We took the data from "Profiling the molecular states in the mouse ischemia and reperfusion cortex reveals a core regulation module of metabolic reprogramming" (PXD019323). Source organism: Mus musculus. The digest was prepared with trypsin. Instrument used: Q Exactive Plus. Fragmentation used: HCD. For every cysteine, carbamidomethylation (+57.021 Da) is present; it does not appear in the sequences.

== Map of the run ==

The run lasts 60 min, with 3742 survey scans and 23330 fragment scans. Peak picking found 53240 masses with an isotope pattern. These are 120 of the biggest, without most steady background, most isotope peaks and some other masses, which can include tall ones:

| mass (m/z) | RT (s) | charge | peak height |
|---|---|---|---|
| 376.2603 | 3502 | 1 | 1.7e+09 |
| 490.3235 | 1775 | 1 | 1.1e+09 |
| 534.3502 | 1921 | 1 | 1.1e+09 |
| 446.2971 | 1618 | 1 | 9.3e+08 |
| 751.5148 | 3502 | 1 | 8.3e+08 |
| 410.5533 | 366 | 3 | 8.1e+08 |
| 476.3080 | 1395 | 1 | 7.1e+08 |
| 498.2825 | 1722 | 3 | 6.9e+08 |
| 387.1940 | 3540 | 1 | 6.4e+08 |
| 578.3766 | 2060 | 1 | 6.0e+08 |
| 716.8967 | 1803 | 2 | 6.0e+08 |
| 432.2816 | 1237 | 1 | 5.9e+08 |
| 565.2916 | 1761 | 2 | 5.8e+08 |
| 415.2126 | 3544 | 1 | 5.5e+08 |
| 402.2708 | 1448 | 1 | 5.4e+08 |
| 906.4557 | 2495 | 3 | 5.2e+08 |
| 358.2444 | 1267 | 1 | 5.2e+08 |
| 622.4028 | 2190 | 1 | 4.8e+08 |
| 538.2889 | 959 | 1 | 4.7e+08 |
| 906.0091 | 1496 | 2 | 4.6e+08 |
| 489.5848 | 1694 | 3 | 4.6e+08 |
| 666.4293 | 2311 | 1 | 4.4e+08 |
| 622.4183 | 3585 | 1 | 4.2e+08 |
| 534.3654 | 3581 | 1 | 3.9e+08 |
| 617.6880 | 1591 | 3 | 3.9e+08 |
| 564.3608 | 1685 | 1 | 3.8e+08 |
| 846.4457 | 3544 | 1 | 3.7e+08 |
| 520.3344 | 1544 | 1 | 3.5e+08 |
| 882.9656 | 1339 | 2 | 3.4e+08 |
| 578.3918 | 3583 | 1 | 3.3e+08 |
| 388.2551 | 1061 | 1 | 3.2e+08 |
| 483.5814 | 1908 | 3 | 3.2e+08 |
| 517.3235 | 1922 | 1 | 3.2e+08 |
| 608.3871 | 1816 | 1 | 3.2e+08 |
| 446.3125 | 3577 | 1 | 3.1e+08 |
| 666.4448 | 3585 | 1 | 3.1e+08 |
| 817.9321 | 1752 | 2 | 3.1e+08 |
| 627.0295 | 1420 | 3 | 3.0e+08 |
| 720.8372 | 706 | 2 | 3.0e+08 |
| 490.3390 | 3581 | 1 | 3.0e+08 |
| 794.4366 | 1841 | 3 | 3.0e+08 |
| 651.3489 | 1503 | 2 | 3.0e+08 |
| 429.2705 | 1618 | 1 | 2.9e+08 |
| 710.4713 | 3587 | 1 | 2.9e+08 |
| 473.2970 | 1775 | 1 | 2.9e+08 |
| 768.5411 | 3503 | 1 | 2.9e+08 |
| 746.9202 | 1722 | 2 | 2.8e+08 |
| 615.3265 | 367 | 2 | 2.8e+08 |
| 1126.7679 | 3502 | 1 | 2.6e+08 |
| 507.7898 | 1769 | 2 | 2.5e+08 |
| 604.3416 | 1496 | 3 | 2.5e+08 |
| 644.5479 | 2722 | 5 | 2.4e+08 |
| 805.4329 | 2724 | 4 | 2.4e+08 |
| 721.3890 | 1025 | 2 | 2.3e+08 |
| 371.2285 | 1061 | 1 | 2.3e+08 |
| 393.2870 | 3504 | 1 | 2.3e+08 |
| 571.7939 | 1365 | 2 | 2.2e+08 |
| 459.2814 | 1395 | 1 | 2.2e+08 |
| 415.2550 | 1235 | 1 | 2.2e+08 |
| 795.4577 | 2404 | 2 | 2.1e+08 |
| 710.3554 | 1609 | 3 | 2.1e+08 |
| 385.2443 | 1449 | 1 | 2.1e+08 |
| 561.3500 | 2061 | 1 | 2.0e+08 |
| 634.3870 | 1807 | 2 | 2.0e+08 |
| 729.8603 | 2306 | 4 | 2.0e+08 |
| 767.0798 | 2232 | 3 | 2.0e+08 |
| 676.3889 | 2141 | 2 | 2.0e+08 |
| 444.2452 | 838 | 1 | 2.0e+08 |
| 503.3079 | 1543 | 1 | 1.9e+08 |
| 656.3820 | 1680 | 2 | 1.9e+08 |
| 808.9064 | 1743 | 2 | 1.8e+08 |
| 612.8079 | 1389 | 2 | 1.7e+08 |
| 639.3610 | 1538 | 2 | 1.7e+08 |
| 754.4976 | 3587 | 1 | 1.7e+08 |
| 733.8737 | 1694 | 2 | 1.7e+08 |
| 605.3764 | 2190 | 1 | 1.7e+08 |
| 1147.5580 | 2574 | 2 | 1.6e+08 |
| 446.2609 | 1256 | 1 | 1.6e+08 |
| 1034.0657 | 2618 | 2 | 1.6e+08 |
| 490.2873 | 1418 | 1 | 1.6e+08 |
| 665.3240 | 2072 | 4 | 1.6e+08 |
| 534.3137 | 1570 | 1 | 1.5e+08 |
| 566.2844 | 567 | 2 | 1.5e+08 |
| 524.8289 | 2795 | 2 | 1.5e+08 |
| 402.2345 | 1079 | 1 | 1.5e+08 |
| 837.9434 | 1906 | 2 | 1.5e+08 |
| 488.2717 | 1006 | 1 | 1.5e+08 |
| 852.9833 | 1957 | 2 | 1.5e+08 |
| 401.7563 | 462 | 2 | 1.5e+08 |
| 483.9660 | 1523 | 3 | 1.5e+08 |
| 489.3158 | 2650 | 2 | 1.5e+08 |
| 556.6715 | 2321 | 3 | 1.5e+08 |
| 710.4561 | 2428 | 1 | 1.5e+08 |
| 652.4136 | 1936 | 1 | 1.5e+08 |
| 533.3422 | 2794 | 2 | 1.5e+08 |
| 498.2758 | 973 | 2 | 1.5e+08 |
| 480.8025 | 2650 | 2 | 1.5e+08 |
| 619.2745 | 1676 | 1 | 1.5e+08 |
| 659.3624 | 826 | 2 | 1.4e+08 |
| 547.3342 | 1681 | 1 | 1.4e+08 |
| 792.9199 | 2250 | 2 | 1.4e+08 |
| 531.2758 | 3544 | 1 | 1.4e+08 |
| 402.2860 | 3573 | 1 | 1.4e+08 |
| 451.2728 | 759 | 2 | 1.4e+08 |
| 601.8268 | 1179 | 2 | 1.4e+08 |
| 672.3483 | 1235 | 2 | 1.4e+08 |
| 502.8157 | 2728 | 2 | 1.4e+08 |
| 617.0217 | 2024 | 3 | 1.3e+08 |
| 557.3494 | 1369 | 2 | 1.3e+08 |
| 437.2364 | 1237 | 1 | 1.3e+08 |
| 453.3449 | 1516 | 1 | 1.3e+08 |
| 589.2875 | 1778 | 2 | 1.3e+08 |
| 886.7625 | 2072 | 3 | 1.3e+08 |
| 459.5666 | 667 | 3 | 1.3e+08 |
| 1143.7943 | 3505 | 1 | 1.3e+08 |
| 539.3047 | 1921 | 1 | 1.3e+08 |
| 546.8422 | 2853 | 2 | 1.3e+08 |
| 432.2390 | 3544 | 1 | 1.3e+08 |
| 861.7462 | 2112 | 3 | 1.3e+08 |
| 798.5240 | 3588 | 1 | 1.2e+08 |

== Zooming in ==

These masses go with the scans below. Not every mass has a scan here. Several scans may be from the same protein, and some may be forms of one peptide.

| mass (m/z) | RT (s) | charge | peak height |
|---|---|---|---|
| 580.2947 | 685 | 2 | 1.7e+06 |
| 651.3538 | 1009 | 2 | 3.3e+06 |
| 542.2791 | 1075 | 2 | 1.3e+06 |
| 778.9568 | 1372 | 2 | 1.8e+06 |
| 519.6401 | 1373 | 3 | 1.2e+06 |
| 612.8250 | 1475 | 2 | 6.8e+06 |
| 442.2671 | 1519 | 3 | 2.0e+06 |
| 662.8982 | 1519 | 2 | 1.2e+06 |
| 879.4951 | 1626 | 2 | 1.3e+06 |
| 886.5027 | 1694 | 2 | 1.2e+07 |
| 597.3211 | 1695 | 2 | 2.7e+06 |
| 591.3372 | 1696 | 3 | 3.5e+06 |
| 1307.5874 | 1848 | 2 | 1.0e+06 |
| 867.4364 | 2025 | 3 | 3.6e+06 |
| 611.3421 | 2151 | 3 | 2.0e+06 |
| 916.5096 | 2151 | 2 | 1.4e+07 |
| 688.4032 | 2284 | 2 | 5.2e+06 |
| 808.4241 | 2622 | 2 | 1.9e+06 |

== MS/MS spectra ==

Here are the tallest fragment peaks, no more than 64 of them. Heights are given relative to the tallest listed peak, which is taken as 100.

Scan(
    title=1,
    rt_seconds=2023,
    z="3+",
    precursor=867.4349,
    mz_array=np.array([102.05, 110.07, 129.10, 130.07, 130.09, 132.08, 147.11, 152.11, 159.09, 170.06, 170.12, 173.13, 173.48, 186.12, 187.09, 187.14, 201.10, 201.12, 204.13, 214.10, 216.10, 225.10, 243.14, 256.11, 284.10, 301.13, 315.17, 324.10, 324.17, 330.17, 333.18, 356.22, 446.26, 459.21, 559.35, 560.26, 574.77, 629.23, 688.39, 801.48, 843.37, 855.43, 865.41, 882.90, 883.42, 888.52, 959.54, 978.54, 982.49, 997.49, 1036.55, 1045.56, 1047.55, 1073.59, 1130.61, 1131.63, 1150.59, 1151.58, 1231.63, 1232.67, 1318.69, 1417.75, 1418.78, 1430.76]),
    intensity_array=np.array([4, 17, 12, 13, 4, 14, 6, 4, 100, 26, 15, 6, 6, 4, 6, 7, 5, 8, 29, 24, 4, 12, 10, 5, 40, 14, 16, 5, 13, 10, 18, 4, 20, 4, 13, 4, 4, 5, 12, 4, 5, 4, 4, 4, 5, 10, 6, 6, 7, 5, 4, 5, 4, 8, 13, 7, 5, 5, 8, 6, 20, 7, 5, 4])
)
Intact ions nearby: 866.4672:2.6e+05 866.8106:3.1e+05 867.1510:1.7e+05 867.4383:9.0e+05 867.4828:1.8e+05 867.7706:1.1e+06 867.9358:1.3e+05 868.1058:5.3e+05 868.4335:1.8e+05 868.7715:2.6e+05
Annotation: 147.11 [y1 +K]; 204.13 [y2 +G]; 333.18 [y3 +E]; 446.26 [y4 +L]; 559.35 [y5 +L]; 688.39 [y6 +E]; 801.48 [y7 +L]; 959.54 [y9 +AS]; 1073.59 [y11 +GG]; 1130.61 [y12 +G]; 1318.69 [y14 +ST]; 1417.75 [y15 +V]; 1150.59 [y22^2+]; 301.13 [b2 +WN]; 129.10 [y1-H2O]; 130.09 [y1-NH3]; 186.12 [y2-H2O]; 315.17 [y3-H2O]; 284.10 [b2-NH3]; 629.23 [b5-NH3]; 173.13 [int. SL-CO]; 201.12 [int. SL]; 216.10 [int. NT]; 225.10 [int. SH]; 243.14 [int. LE]; 324.17 [int. VSH]; 330.17 [int. DK[hydroxyisobutyryl]]; 356.22 [int. LEL]; 459.21 [int. EDK[hydroxyisobutyryl]]; 102.05 [E immonium]; 110.07 [H immonium]; 159.09 [W immonium]
Leading candidate: WNTEDK[hydroxyisobutyryl]VSHVSTGGGASLELLEGK (high, 90%)
Protein: Phosphoglycerate kinase 1 (Pgk1, P09411)

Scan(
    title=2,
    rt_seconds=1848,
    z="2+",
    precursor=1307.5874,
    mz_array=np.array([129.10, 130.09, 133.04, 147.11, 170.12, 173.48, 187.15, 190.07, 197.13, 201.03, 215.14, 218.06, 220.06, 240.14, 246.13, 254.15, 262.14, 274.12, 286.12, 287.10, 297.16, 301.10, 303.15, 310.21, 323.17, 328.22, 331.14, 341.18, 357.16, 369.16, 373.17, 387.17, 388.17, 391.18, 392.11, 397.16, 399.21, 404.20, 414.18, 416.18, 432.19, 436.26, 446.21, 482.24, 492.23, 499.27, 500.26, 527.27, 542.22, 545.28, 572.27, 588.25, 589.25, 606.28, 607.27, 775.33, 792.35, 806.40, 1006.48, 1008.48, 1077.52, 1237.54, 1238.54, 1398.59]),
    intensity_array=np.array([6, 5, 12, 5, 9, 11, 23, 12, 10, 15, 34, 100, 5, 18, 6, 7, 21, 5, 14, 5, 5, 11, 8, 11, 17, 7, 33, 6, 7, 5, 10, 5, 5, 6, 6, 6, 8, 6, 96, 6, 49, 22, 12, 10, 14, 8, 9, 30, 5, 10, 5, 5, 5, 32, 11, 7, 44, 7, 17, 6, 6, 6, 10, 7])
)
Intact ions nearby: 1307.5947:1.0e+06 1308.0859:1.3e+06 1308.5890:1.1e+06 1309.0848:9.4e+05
Annotation: 147.11 [y1 +K]; 262.14 [y2 +D]; 391.18 [y3 +E]; 492.23 [y4 +T]; 606.28 [y5 +N]; 792.35 [y6 +W]; 1006.48 [y7 +K[hydroxyisobutyryl]]; 1077.52 [y8 +A]; 1237.54 [y9 +C]; 218.06 [b2 +GC]; 331.14 [b3 +I]; 432.19 [b4 +T]; 545.28 [b5 +I]; 129.10 [y1-H2O]; 130.09 [y1-NH3]; 373.17 [y3-H2O]; 589.25 [y5-NH3]; 775.33 [y6-NH3]; 414.18 [b4-H2O]; 527.27 [b5-H2O]; 190.07 [a2]; 303.15 [a3]; 404.20 [a4]; 187.15 [int. IT-CO]; 197.13 [int. IT-H2O]; 215.14 [int. IT]; 246.13 [int. CI-CO]; 274.12 [int. CI]; 287.10 [int. GGGD]; 310.21 [int. ITI-H2O]; 328.22 [int. ITI]; 392.11 [int. CCA]; 446.21 [int. CAK[hydroxyisobutyryl]]; 133.04 [C(cam) immonium]
Leading candidate: GCITIIGGGDTATCCAK[hydroxyisobutyryl]WNTEDK (high, 90%)
Protein: Phosphoglycerate kinase 1 (Pgk1, P09411)

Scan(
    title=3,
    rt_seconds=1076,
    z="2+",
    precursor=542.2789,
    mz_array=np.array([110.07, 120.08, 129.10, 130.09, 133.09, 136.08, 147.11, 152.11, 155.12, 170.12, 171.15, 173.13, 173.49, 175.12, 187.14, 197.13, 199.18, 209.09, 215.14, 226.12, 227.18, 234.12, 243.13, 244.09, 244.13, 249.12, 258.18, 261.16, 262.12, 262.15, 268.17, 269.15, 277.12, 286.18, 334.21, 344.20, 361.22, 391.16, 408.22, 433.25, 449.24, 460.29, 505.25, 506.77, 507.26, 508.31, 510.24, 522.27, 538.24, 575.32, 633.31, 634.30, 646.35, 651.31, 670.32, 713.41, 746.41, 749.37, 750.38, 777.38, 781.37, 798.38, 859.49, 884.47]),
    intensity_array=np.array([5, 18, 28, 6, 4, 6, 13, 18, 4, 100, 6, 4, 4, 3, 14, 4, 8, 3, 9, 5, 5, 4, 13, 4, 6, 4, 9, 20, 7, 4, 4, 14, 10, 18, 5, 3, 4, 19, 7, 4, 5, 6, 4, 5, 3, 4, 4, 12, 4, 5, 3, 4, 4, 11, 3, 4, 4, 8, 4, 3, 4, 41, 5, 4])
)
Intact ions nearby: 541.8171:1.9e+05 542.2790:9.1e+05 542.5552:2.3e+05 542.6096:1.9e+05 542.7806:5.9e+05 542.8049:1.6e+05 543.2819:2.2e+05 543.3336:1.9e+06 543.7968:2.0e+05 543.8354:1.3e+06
Annotation: 147.11 [y1 +K]; 261.16 [y2 +N]; 408.22 [y3 +F]; 522.27 [y4 +N]; 651.31 [y5 +E]; 798.38 [y6 +F]; 506.77 [y7^2+ +K[hydroxyisobutyryl]]; 286.18 [b2 +AK[hydroxyisobutyryl]]; 433.25 [b3 +F]; 129.10 [y1-H2O]; 130.09 [y1-NH3]; 244.13 [y2-NH3]; 505.25 [y4-NH3]; 633.31 [y5-H2O]; 781.37 [y6-NH3]; 268.17 [b2-H2O]; 269.15 [b2-NH3]; 258.18 [a2]; 391.16 [int. FEN]; 538.24 [int. FENF]; 120.08 [F immonium]
Leading candidate: AK[hydroxyisobutyryl]FENFNK (high, 90%)
Protein: Neurofascin (Nfasc, Q810U3)

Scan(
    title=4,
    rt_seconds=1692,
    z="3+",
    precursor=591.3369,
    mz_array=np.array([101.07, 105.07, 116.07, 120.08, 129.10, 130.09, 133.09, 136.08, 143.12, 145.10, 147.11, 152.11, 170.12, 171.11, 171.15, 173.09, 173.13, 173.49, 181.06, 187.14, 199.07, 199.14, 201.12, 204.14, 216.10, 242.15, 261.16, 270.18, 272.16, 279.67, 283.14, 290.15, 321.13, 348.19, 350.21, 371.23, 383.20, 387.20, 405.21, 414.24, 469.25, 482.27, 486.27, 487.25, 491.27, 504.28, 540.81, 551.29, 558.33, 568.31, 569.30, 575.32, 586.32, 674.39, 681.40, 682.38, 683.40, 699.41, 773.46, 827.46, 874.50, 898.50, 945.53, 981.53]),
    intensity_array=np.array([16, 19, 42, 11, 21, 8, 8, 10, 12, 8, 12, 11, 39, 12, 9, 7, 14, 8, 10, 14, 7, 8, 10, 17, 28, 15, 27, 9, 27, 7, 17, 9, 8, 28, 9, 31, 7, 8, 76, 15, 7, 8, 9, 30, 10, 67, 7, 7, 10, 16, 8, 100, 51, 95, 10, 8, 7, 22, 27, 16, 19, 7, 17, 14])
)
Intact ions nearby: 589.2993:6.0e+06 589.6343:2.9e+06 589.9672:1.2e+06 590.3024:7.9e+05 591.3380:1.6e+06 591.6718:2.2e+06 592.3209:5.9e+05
Annotation: 147.11 [y1 +K]; 204.14 [y2 +G]; 261.16 [y3 +G]; 348.19 [y4 +S]; 405.21 [y5 +G]; 504.28 [y6 +V]; 575.32 [y7 +A]; 674.39 [y8 +V]; 773.46 [y9 +V]; 874.50 [y10 +T]; 945.53 [y11 +A]; 216.10 [b2 +SQ]; 487.25 [b4 +GK[hydroxyisobutyryl]]; 586.32 [b5 +V]; 699.41 [b6 +L]; 350.21 [b6^2+]; 827.46 [b7 +Q]; 414.24 [b7^2+]; 898.50 [b8 +A]; 129.10 [y1-H2O]; 130.09 [y1-NH3]; 387.20 [y5-H2O]; 486.27 [y6-H2O]; 199.07 [b2-NH3]; 469.25 [b4-H2O]; 568.31 [b5-H2O]; 681.40 [b6-H2O]; 682.38 [b6-NH3]; 981.53 [b9-H2O]; 491.27 [b9-H2O^2+]; 540.81 [b10-H2O^2+]; 558.33 [a5]; 143.12 [int. VA-CO]; 145.10 [int. AT-CO]; 171.11 [int. VA]; 171.15 [int. VV-CO]; 173.09 [int. AT]; 173.13 [int. TV-CO]; 199.14 [int. VV]; 201.12 [int. TV]; 242.15 [int. LQ]; 270.18 [int. VVA]; 272.16 [int. GK[hydroxyisobutyryl]]; 371.23 [int. GK[hydroxyisobutyryl]V]; 101.07 [Q immonium]
Leading candidate: SQGK[hydroxyisobutyryl]VLQATVVAVGSGGK (high, 90%)
Protein: 10 kDa heat shock protein, mitochondrial (Hspe1, Q64433)

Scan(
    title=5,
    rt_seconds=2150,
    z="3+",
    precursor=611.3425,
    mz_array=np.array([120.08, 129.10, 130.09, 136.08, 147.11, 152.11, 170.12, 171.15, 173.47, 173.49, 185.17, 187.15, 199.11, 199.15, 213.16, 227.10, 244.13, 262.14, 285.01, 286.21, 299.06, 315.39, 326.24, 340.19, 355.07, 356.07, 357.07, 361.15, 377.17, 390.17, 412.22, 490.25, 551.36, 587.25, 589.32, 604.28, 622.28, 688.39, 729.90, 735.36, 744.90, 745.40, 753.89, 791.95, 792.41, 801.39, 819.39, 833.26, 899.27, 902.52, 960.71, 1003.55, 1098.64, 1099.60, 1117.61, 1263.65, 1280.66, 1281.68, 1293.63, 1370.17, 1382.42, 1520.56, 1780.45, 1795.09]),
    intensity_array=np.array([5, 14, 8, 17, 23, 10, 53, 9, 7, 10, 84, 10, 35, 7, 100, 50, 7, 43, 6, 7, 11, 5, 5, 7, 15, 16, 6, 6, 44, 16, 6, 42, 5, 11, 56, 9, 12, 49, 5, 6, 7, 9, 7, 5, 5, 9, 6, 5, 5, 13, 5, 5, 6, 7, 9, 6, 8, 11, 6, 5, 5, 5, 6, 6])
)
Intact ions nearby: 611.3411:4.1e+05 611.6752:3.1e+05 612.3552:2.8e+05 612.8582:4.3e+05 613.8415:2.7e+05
Annotation: 147.11 [y1 +K]; 262.14 [y2 +D]; 377.17 [y3 +D]; 490.25 [y4 +L]; 589.32 [y5 +V]; 688.39 [y6 +V]; 902.52 [y7 +K[hydroxyisobutyryl]]; 1117.61 [y10 +GGT]; 1280.66 [y11 +Y]; 753.89 [y13^2+ +PE]; 213.16 [b2 +VL]; 326.24 [b3 +L]; 129.10 [y1-H2O]; 130.09 [y1-NH3]; 244.13 [y2-H2O]; 1099.60 [y10-H2O]; 1263.65 [y11-NH3]; 185.17 [a2]; 171.15 [int. VV-CO]; 199.11 [int. PE-CO]; 199.15 [int. VV]; 227.10 [int. PE]; 340.19 [int. LPE]; 390.17 [int. PEY]; 136.08 [Y immonium]
Leading candidate: VLLPEYGGTK[hydroxyisobutyryl]VVLDDK (high, 90%)
Protein: 10 kDa heat shock protein, mitochondrial (Hspe1, Q64433)

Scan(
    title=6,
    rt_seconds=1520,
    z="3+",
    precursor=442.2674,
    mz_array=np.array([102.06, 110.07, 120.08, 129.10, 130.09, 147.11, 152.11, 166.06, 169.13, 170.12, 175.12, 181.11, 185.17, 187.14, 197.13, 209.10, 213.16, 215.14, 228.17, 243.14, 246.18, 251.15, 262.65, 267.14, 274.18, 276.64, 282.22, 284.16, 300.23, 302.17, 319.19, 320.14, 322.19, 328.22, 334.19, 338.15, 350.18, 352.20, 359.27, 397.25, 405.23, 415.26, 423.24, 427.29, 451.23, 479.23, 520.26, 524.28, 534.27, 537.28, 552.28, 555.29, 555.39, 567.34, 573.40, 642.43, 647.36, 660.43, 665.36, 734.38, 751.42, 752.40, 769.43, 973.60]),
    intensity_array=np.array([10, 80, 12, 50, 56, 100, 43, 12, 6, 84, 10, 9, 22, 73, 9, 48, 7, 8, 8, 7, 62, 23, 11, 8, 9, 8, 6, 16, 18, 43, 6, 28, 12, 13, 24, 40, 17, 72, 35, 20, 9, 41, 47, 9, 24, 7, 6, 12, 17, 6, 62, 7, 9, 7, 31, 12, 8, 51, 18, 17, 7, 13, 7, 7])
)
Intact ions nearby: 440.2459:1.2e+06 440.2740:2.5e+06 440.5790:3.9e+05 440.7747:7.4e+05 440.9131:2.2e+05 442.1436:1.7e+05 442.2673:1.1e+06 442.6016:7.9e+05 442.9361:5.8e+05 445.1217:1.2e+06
Annotation: 147.11 [y1 +K]; 246.18 [y2 +V]; 359.27 [y3 +L]; 573.40 [y4 +K[hydroxyisobutyryl]]; 660.43 [y5 +S]; 973.60 [y8 +AEL]; 215.14 [b2 +TI]; 352.20 [b3 +H]; 423.24 [b4 +A]; 552.28 [b5 +E]; 276.64 [b5^2+]; 665.36 [b6 +L]; 752.40 [b7 +S]; 129.10 [y1-H2O]; 130.09 [y1-NH3]; 228.17 [y2-H2O]; 642.43 [y5-H2O]; 197.13 [b2-H2O]; 334.19 [b3-H2O]; 405.23 [b4-H2O]; 534.27 [b5-H2O]; 734.38 [b7-H2O]; 187.14 [a2]; 524.28 [a5]; 181.11 [int. HA-CO]; 185.17 [int. LV-CO]; 209.10 [int. HA]; 213.16 [int. LV]; 243.14 [int. EL]; 251.15 [int. IH]; 274.18 [int. SK[hydroxyisobutyryl]-CO]; 284.16 [int. SK[hydroxyisobutyryl]-H2O]; 300.23 [int. K[hydroxyisobutyryl]L-CO]; 302.17 [int. SK[hydroxyisobutyryl]]; 320.14 [int. HAE-H2O]; 322.19 [int. IHA]; 328.22 [int. K[hydroxyisobutyryl]L]; 338.15 [int. HAE]; 397.25 [int. LSK[hydroxyisobutyryl]-H2O]; 415.26 [int. LSK[hydroxyisobutyryl]]; 427.29 [int. K[hydroxyisobutyryl]LV]; 451.23 [int. IHAE]; 102.06 [E immonium]; 110.07 [H immonium]
Leading candidate: TIHAELSK[hydroxyisobutyryl]LVK (high, 90%)
Protein: Peptidyl-prolyl cis-trans isomerase FKBP8 (Fkbp8, O35465)

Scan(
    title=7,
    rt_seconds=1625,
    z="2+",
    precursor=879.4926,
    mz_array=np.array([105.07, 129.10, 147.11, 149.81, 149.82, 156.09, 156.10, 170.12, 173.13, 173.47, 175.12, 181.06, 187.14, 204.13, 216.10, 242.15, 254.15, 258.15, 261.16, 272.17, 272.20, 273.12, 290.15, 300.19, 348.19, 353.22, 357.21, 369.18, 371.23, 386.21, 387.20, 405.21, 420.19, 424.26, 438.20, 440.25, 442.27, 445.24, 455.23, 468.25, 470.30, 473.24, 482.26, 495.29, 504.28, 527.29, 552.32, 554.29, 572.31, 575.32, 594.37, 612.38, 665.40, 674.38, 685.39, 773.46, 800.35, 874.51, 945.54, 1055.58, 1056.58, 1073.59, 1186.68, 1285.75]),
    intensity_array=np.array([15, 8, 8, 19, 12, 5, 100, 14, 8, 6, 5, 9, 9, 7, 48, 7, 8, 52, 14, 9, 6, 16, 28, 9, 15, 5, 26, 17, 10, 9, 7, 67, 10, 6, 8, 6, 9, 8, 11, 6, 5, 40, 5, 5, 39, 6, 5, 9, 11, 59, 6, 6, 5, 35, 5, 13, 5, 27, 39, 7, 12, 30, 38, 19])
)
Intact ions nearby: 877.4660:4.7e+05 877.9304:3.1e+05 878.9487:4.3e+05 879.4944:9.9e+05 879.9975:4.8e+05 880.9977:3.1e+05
Against scan 4, the neutral mass is about 14.02 Da lighter. Recurring here: scan 4's y4, y5, y6, y7, y8, y9, y10 and y11. Moved by the same mass: scan 4's b4 to 473.24, b5 to 572.31, b6 to 685.39.
Annotation: 147.11 [y1 +K]; 204.13 [y2 +G]; 261.16 [y3 +G]; 348.19 [y4 +S]; 405.21 [y5 +G]; 504.28 [y6 +V]; 575.32 [y7 +A]; 674.38 [y8 +V]; 773.46 [y9 +V]; 874.51 [y10 +T]; 945.54 [y11 +A]; 1073.59 [y12 +Q]; 1186.68 [y13 +L]; 1285.75 [y14 +V]; 216.10 [b2 +SQ]; 273.12 [b3 +G]; 473.24 [b4 +K[Lactyl]]; 572.31 [b5 +V]; 685.39 [b6 +L]; 129.10 [y1-H2O]; 387.20 [y5-H2O]; 1055.58 [y12-H2O]; 1056.58 [y12-NH3]; 455.23 [b4-H2O]; 554.29 [b5-H2O]; 445.24 [a4]; 242.15 [int. LQ]; 258.15 [int. GK[Lactyl]]; 272.20 [int. K[Lactyl]V-CO]; 300.19 [int. K[Lactyl]V]; 357.21 [int. GK[Lactyl]V]; 371.23 [int. ATVV]; 386.21 [int. QGK[Lactyl]]; 470.30 [int. GK[Lactyl]VL]
Leading candidate: SQGK[Lactyl]VLQATVVAVGSGGK (high, 90%)
Protein: 10 kDa heat shock protein, mitochondrial (Hspe1, Q64433)

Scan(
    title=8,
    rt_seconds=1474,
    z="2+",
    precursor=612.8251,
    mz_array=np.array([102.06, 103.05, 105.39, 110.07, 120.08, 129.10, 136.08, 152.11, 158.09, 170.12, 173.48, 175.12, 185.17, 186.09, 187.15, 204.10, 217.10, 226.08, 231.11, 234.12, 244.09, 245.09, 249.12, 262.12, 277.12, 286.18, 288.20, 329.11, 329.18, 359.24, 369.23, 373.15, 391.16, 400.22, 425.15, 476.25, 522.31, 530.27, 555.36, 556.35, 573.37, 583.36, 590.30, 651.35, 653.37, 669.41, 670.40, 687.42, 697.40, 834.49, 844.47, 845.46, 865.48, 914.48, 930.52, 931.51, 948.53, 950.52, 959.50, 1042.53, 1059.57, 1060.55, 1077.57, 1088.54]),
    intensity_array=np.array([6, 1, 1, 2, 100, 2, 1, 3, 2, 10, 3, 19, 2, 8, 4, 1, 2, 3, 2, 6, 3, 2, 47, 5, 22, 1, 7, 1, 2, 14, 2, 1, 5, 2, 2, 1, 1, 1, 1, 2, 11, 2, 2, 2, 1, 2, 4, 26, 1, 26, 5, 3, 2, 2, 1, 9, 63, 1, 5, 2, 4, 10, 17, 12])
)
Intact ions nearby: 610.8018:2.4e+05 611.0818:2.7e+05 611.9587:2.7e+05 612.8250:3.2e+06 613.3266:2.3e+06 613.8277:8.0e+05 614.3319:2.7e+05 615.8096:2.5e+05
Annotation: 175.12 [y1 +R]; 288.20 [y2 +L]; 359.24 [y3 +A]; 573.37 [y4 +K[hydroxyisobutyryl]]; 687.42 [y5 +N]; 834.49 [y6 +F]; 948.53 [y7 +N]; 1077.57 [y8 +E]; 277.12 [b2 +FE]; 391.16 [b3 +N]; 158.09 [y1-NH3]; 555.36 [y4-H2O]; 556.35 [y4-NH3]; 670.40 [y5-NH3]; 931.51 [y7-NH3]; 1059.57 [y8-H2O]; 1060.55 [y8-NH3]; 373.15 [b3-H2O]; 249.12 [a2]; 226.08 [int. EN-H2O]; 234.12 [int. NF-CO]; 244.09 [int. EN]; 262.12 [int. NF]; 286.18 [int. K[hydroxyisobutyryl]A]; 329.18 [int. NK[hydroxyisobutyryl]]; 400.22 [int. NK[hydroxyisobutyryl]A]; 476.25 [int. FNK[hydroxyisobutyryl]]; 590.30 [int. NFNK[hydroxyisobutyryl]]; 102.06 [E immonium]; 120.08 [F immonium]
Leading candidate: FENFNK[hydroxyisobutyryl]ALR (high, 90%)
Protein: Neurofascin (Nfasc, Q810U3)

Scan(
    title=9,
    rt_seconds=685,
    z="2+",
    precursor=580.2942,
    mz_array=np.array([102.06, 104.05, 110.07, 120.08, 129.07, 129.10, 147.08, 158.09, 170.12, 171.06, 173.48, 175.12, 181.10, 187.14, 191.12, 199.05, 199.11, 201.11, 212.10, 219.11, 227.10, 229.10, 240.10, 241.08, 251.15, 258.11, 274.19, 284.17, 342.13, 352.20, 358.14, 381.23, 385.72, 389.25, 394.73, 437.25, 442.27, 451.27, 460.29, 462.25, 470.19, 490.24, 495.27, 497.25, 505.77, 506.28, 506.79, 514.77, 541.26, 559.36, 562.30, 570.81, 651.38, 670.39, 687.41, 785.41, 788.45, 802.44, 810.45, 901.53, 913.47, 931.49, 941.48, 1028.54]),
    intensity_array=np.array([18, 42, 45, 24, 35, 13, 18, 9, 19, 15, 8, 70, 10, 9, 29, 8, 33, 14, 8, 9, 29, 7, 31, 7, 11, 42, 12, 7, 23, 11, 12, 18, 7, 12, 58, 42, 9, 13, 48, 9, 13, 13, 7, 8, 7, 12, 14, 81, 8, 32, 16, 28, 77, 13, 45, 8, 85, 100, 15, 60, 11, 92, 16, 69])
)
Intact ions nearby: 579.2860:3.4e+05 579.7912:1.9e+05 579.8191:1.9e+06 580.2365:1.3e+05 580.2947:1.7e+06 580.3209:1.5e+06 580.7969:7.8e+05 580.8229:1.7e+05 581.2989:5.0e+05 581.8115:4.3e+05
Annotation: 175.12 [y1 +R]; 389.25 [y2 +K[hydroxyisobutyryl]]; 460.29 [y3 +A]; 559.36 [y4 +V]; 687.41 [y5 +Q]; 802.44 [y6 +D]; 931.49 [y7 +E]; 1028.54 [y8 +P]; 514.77 [y8^2+]; 229.10 [b2 +MP]; 358.14 [b3 +E]; 158.09 [y1-NH3]; 670.39 [y5-NH3]; 785.41 [y6-NH3]; 913.47 [y7-H2O]; 505.77 [y8-H2O^2+]; 201.11 [a2]; 199.11 [int. PE-CO]; 227.10 [int. PE]; 342.13 [int. PED]; 470.19 [int. PEDQ]; 102.06 [E immonium]; 104.05 [M immonium]
Leading candidate: MPEDQVAK[hydroxyisobutyryl]R (high, 90%)
Protein: Neurofascin (Nfasc, Q810U3)

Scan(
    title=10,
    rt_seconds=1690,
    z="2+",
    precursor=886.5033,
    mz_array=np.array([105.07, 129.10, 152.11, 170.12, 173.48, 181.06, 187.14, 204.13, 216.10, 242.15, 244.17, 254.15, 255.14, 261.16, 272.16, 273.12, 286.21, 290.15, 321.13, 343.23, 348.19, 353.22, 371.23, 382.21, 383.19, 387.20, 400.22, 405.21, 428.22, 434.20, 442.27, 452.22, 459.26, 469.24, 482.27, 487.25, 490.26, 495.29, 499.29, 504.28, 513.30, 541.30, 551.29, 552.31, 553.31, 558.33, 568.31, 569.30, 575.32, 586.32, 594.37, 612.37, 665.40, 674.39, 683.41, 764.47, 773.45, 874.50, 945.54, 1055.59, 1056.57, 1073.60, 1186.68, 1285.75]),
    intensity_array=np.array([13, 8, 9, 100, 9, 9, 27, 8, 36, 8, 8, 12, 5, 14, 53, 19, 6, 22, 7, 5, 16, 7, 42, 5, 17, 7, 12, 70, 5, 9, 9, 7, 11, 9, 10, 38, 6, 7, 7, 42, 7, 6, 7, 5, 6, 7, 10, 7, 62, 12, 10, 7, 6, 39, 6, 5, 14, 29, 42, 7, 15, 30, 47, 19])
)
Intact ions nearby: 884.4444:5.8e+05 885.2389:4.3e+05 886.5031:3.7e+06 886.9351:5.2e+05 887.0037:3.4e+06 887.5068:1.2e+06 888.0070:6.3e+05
Same neutral mass as scan 4, in a different charge state and at about the same time. The peaks in common include scan 4's y4, y5, y6, y7, y8, y9, y10 and y11.
Annotation: 204.13 [y2 +GK]; 261.16 [y3 +G]; 348.19 [y4 +S]; 405.21 [y5 +G]; 504.28 [y6 +V]; 575.32 [y7 +A]; 674.39 [y8 +V]; 773.45 [y9 +V]; 874.50 [y10 +T]; 945.54 [y11 +A]; 1073.60 [y12 +Q]; 1186.68 [y13 +L]; 1285.75 [y14 +V]; 216.10 [b2 +SQ]; 273.12 [b3 +G]; 487.25 [b4 +K[hydroxyisobutyryl]]; 586.32 [b5 +V]; 129.10 [y1-H2O]; 387.20 [y5-H2O]; 1055.59 [y12-H2O]; 1056.57 [y12-NH3]; 469.24 [b4-H2O]; 568.31 [b5-H2O]; 569.30 [b5-NH3]; 541.30 [b10-NH3^2+]; 459.26 [a4]; 558.33 [a5]; 242.15 [int. LQ]; 244.17 [int. GK[hydroxyisobutyryl]-CO]; 272.16 [int. GK[hydroxyisobutyryl]]; 371.23 [int. GK[hydroxyisobutyryl]V]; 400.22 [int. QGK[hydroxyisobutyryl]]; 499.29 [int. QGK[hydroxyisobutyryl]V]
Leading candidate: SQGK[hydroxyisobutyryl]VLQATVVAVGSGGK (high, 90%)
Protein: 10 kDa heat shock protein, mitochondrial (Hspe1, Q64433)

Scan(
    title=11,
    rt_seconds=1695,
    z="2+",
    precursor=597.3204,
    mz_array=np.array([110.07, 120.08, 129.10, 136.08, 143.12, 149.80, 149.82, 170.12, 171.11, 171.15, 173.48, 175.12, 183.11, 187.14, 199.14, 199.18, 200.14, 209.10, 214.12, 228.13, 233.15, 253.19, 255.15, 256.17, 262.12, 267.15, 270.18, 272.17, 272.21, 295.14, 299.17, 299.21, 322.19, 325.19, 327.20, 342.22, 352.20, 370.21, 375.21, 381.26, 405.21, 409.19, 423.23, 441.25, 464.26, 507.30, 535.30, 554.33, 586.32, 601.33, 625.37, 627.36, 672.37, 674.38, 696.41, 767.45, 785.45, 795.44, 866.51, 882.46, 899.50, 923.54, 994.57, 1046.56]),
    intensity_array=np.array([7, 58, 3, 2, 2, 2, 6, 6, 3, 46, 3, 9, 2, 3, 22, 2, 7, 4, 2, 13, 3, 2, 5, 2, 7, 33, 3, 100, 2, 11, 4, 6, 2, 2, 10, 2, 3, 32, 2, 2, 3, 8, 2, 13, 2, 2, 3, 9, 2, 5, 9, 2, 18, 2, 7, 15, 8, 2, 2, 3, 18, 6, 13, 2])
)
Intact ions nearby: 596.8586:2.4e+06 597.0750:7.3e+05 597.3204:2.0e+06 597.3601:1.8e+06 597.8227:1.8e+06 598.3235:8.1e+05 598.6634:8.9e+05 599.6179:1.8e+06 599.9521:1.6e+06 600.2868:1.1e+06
Annotation: 175.12 [y1 +R]; 272.17 [y2 +P]; 601.33 [y4 +K[hydroxyisobutyryl]D]; 672.37 [y5 +A]; 785.45 [y6 +I]; 899.50 [y7 +N]; 1046.56 [y8 +F]; 295.14 [b2 +FF]; 409.19 [b3 +N]; 255.15 [y2-NH3]; 767.45 [y6-H2O]; 882.46 [y7-NH3]; 441.25 [y7-H2O^2+]; 267.15 [a2]; 200.14 [int. NI-CO]; 228.13 [int. NI]; 262.12 [int. FN]; 299.17 [int. NIA]; 375.21 [int. FNI]; 120.08 [F immonium]
Leading candidate: FFNIAK[hydroxyisobutyryl]DPR (high, 90%)
Protein: Neurofascin (Nfasc, Q810U3)

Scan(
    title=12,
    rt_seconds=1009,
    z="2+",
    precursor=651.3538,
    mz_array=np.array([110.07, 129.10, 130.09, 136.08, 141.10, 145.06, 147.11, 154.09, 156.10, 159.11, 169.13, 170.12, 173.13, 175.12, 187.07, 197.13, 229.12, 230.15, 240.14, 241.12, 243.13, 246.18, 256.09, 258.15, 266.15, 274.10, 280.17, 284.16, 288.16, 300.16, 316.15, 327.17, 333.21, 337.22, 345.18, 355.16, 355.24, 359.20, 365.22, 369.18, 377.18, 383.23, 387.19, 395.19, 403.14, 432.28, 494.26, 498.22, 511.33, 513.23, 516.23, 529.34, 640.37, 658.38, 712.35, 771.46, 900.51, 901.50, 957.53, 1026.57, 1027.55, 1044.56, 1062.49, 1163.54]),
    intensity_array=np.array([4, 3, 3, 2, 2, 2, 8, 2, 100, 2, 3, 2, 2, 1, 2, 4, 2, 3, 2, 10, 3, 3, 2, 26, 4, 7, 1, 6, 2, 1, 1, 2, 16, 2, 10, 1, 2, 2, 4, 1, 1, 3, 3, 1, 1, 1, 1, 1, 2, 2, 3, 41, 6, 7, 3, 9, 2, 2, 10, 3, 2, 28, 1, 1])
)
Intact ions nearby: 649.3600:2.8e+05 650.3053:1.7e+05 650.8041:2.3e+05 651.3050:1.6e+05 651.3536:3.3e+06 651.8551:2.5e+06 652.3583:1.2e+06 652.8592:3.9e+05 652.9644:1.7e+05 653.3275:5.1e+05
Annotation: 147.11 [y1 +K]; 246.18 [y2 +V]; 333.21 [y3 +S]; 432.28 [y4 +V]; 529.34 [y5 +P]; 658.38 [y6 +E]; 771.46 [y7 +I]; 900.51 [y8 +E]; 957.53 [y9 +G]; 1044.56 [y10 +S]; 258.15 [b2 +GK[Lactyl]]; 345.18 [b3 +S]; 387.19 [b7^2+]; 129.10 [y1-H2O]; 130.09 [y1-NH3]; 511.33 [y5-H2O]; 640.37 [y6-H2O]; 240.14 [b2-H2O]; 241.12 [b2-NH3]; 327.17 [b3-H2O]; 513.23 [b5-H2O]; 230.15 [a2]; 145.06 [int. SG]; 169.13 [int. PV-CO]; 187.07 [int. GE]; 197.13 [int. PV]; 243.13 [int. EI]; 256.09 [int. SGE-H2O]; 266.15 [int. PVS-H2O]; 274.10 [int. SGE]; 284.16 [int. PVS]; 288.16 [int. K[Lactyl]S]; 300.16 [int. GEI]; 383.23 [int. PVSV]
Leading candidate: GK[Lactyl]SGEIEPVSVK (high, 90%)
Protein: 10 kDa heat shock protein, mitochondrial (Hspe1, Q64433)

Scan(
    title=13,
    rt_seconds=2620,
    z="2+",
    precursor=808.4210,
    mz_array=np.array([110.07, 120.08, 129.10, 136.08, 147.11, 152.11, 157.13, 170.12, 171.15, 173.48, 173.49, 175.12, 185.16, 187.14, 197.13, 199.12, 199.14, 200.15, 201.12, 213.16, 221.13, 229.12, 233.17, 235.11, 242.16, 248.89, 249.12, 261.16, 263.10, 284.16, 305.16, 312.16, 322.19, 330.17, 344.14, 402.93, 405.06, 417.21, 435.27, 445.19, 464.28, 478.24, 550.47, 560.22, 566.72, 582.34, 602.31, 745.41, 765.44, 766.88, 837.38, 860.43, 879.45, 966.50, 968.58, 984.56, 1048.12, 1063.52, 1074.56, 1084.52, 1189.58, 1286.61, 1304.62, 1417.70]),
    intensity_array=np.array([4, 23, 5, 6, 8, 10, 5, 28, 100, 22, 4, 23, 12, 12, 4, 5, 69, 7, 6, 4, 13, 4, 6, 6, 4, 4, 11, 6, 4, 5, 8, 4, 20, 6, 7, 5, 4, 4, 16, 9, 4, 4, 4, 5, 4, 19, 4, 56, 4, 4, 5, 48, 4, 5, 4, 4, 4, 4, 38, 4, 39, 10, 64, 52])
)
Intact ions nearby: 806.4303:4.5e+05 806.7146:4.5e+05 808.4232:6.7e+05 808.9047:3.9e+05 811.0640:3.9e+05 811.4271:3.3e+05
Annotation: 175.12 [y1 +R]; 322.19 [y2 +F]; 435.27 [y3 +L]; 582.34 [y4 +F]; 745.41 [y5 +Y]; 860.43 [y6 +D]; 1074.56 [y7 +K[hydroxyisobutyryl]]; 1189.58 [y8 +D]; 1304.62 [y9 +D]; 1417.70 [y10 +L]; 199.14 [b2 +VV]; 305.16 [y2-NH3]; 1286.61 [y9-H2O]; 171.15 [a2]; 185.16 [int. VL-CO]; 201.12 [int. LD-CO]; 213.16 [int. VL]; 229.12 [int. LD]; 233.17 [int. FL-CO]; 261.16 [int. FL]; 330.17 [int. DK[hydroxyisobutyryl]]; 344.14 [int. LDD]; 445.19 [int. DDK[hydroxyisobutyryl]]; 560.22 [int. DDK[hydroxyisobutyryl]D]; 120.08 [F immonium]; 136.08 [Y immonium]; 200.15 [b2 13C]
Leading candidate: VVLDDK[hydroxyisobutyryl]DYFLFR (high, 90%)
Protein: 10 kDa heat shock protein, mitochondrial (Hspe1, Q64433)

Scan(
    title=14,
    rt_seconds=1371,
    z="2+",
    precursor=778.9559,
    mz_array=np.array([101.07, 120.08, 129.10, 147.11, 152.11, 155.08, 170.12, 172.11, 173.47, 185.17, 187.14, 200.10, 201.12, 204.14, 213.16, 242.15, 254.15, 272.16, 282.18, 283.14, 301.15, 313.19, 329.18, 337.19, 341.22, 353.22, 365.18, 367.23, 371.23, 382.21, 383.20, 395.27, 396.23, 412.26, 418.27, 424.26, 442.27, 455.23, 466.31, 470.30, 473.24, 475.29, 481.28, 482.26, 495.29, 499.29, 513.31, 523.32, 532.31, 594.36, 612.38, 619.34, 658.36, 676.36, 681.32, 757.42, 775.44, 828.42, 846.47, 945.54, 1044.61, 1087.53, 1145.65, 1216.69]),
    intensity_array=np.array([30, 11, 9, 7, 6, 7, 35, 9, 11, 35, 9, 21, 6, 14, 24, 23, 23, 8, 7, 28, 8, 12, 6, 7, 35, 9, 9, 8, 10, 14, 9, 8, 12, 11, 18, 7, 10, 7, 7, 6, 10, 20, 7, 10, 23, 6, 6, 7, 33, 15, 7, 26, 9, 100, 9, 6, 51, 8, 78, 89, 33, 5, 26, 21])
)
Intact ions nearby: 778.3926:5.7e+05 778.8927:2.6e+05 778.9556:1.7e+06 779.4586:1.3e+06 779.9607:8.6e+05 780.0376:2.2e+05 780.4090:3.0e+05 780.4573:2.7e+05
Annotation: 147.11 [y1 +K]; 204.14 [y2 +G]; 418.27 [y3 +K[hydroxyisobutyryl]]; 475.29 [y4 +G]; 532.31 [y5 +G]; 619.34 [y6 +S]; 676.36 [y7 +G]; 775.44 [y8 +V]; 846.47 [y9 +A]; 945.54 [y10 +V]; 1044.61 [y11 +V]; 1145.65 [y12 +T]; 1216.69 [y13 +A]; 213.16 [b2 +VL]; 341.22 [b3 +Q]; 412.26 [b4 +A]; 513.31 [b5 +T]; 612.38 [b6 +V]; 129.10 [y1-H2O]; 658.36 [y7-H2O]; 757.42 [y8-H2O]; 495.29 [b5-H2O]; 594.36 [b6-H2O]; 185.17 [a2]; 172.11 [int. QA-CO]; 200.10 [int. QA]; 201.12 [int. TV]; 242.15 [int. LQ]; 272.16 [int. GK[hydroxyisobutyryl]]; 283.14 [int. QAT-H2O]; 301.15 [int. QAT]; 313.19 [int. LQA]; 329.18 [int. GGK[hydroxyisobutyryl]]; 371.23 [int. ATVV]; 101.07 [Q immonium]
Leading candidate: VLQATVVAVGSGGK[hydroxyisobutyryl]GK (high, 90%)
Protein: 10 kDa heat shock protein, mitochondrial (Hspe1, Q64433)

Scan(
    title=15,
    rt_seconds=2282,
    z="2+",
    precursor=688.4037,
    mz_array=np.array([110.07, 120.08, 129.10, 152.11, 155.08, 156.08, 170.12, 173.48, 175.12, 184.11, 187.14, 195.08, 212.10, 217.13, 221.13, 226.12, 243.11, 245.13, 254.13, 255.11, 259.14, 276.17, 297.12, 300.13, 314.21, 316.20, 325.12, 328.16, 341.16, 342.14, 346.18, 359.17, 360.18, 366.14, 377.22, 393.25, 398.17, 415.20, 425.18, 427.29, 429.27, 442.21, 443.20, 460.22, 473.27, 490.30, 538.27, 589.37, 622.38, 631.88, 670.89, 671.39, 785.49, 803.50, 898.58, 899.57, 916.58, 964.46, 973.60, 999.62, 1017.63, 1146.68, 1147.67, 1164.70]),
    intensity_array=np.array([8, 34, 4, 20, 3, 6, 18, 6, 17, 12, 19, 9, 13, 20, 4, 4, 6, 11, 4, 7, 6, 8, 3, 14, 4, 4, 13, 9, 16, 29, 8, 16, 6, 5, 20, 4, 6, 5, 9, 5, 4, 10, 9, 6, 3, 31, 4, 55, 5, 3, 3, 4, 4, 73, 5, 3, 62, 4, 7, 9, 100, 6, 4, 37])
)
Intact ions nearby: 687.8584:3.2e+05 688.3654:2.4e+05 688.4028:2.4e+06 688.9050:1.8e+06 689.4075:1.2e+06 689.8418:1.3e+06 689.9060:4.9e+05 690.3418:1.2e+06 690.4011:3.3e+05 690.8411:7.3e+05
Annotation: 175.12 [y1 +R]; 276.17 [y2 +T]; 377.22 [y3 +T]; 490.30 [y4 +L]; 589.37 [y5 +V]; 803.50 [y6 +K[hydroxyisobutyryl]]; 916.58 [y7 +L]; 1017.63 [y8 +T]; 1164.70 [y9 +F]; 212.10 [b2 +NP]; 359.17 [b3 +F]; 460.22 [b4 +T]; 259.14 [y2-NH3]; 473.27 [y4-NH3]; 785.49 [y6-H2O]; 393.25 [y6-H2O^2+]; 898.58 [y7-H2O]; 899.57 [y7-NH3]; 999.62 [y8-H2O]; 1146.68 [y9-H2O]; 1147.67 [y9-NH3]; 622.38 [y10-H2O^2+]; 195.08 [b2-NH3]; 341.16 [b3-H2O]; 342.14 [b3-NH3]; 442.21 [b4-H2O]; 443.20 [b4-NH3]; 184.11 [a2]; 217.13 [int. PF-CO]; 245.13 [int. PF]; 314.21 [int. K[hydroxyisobutyryl]V]; 328.16 [int. PFT-H2O]; 346.18 [int. PFT]; 427.29 [int. LK[hydroxyisobutyryl]V]; 429.27 [int. TLK[hydroxyisobutyryl]]; 120.08 [F immonium]
Leading candidate: NPFTLK[hydroxyisobutyryl]VLTTR (high, 90%)
Protein: Neurofascin (Nfasc, Q810U3)

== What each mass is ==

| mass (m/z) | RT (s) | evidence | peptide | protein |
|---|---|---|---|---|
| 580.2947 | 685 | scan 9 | MPEDQVAK[hydroxyisobutyryl]R | Nfasc |
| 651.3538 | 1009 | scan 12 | GK[Lactyl]SGEIEPVSVK | Hspe1 |
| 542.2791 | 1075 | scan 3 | AK[hydroxyisobutyryl]FENFNK | Nfasc |
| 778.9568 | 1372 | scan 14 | VLQATVVAVGSGGK[hydroxyisobutyryl]GK | Hspe1 |
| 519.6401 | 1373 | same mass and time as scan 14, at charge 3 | VLQATVVAVGSGGK[hydroxyisobutyryl]GK | Hspe1 |
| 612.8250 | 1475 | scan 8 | FENFNK[hydroxyisobutyryl]ALR | Nfasc |
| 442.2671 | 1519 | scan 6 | TIHAELSK[hydroxyisobutyryl]LVK | Fkbp8 |
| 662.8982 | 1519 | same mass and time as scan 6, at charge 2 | TIHAELSK[hydroxyisobutyryl]LVK | Fkbp8 |
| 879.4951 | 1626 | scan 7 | SQGK[Lactyl]VLQATVVAVGSGGK | Hspe1 |
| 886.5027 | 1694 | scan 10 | SQGK[hydroxyisobutyryl]VLQATVVAVGSGGK | Hspe1 |
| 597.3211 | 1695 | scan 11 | FFNIAK[hydroxyisobutyryl]DPR | Nfasc |
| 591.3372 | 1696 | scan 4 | SQGK[hydroxyisobutyryl]VLQATVVAVGSGGK | Hspe1 |
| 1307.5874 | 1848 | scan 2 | GCITIIGGGDTATCCAK[hydroxyisobutyryl]WNTEDK | Pgk1 |
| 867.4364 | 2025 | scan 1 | WNTEDK[hydroxyisobutyryl]VSHVSTGGGASLELLEGK | Pgk1 |
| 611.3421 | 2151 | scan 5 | VLLPEYGGTK[hydroxyisobutyryl]VVLDDK | Hspe1 |
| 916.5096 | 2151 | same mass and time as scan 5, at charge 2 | VLLPEYGGTK[hydroxyisobutyryl]VVLDDK | Hspe1 |
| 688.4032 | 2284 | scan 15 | NPFTLK[hydroxyisobutyryl]VLTTR | Nfasc |
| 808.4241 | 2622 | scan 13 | VVLDDK[hydroxyisobutyryl]DYFLFR | Hspe1 |

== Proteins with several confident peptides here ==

- Scans 1 and 2: 2 peptides of Phosphoglycerate kinase 1 (Pgk1, P09411). These scans cover residues 366-406 of its 417 residues.
- Scans 3, 8, 9, 11 and 15: 5 peptides of Neurofascin (Nfasc, Q810U3). These scans cover residues 81-89, 227-237, 292-302 and 527-535 of its 1240 residues.
- Scans 4, 5, 7, 10, 12, 13 and 14: 5 peptides of 10 kDa heat shock protein, mitochondrial (Hspe1, Q64433). These scans cover residues 37-66 and 71-92 of its 102 residues.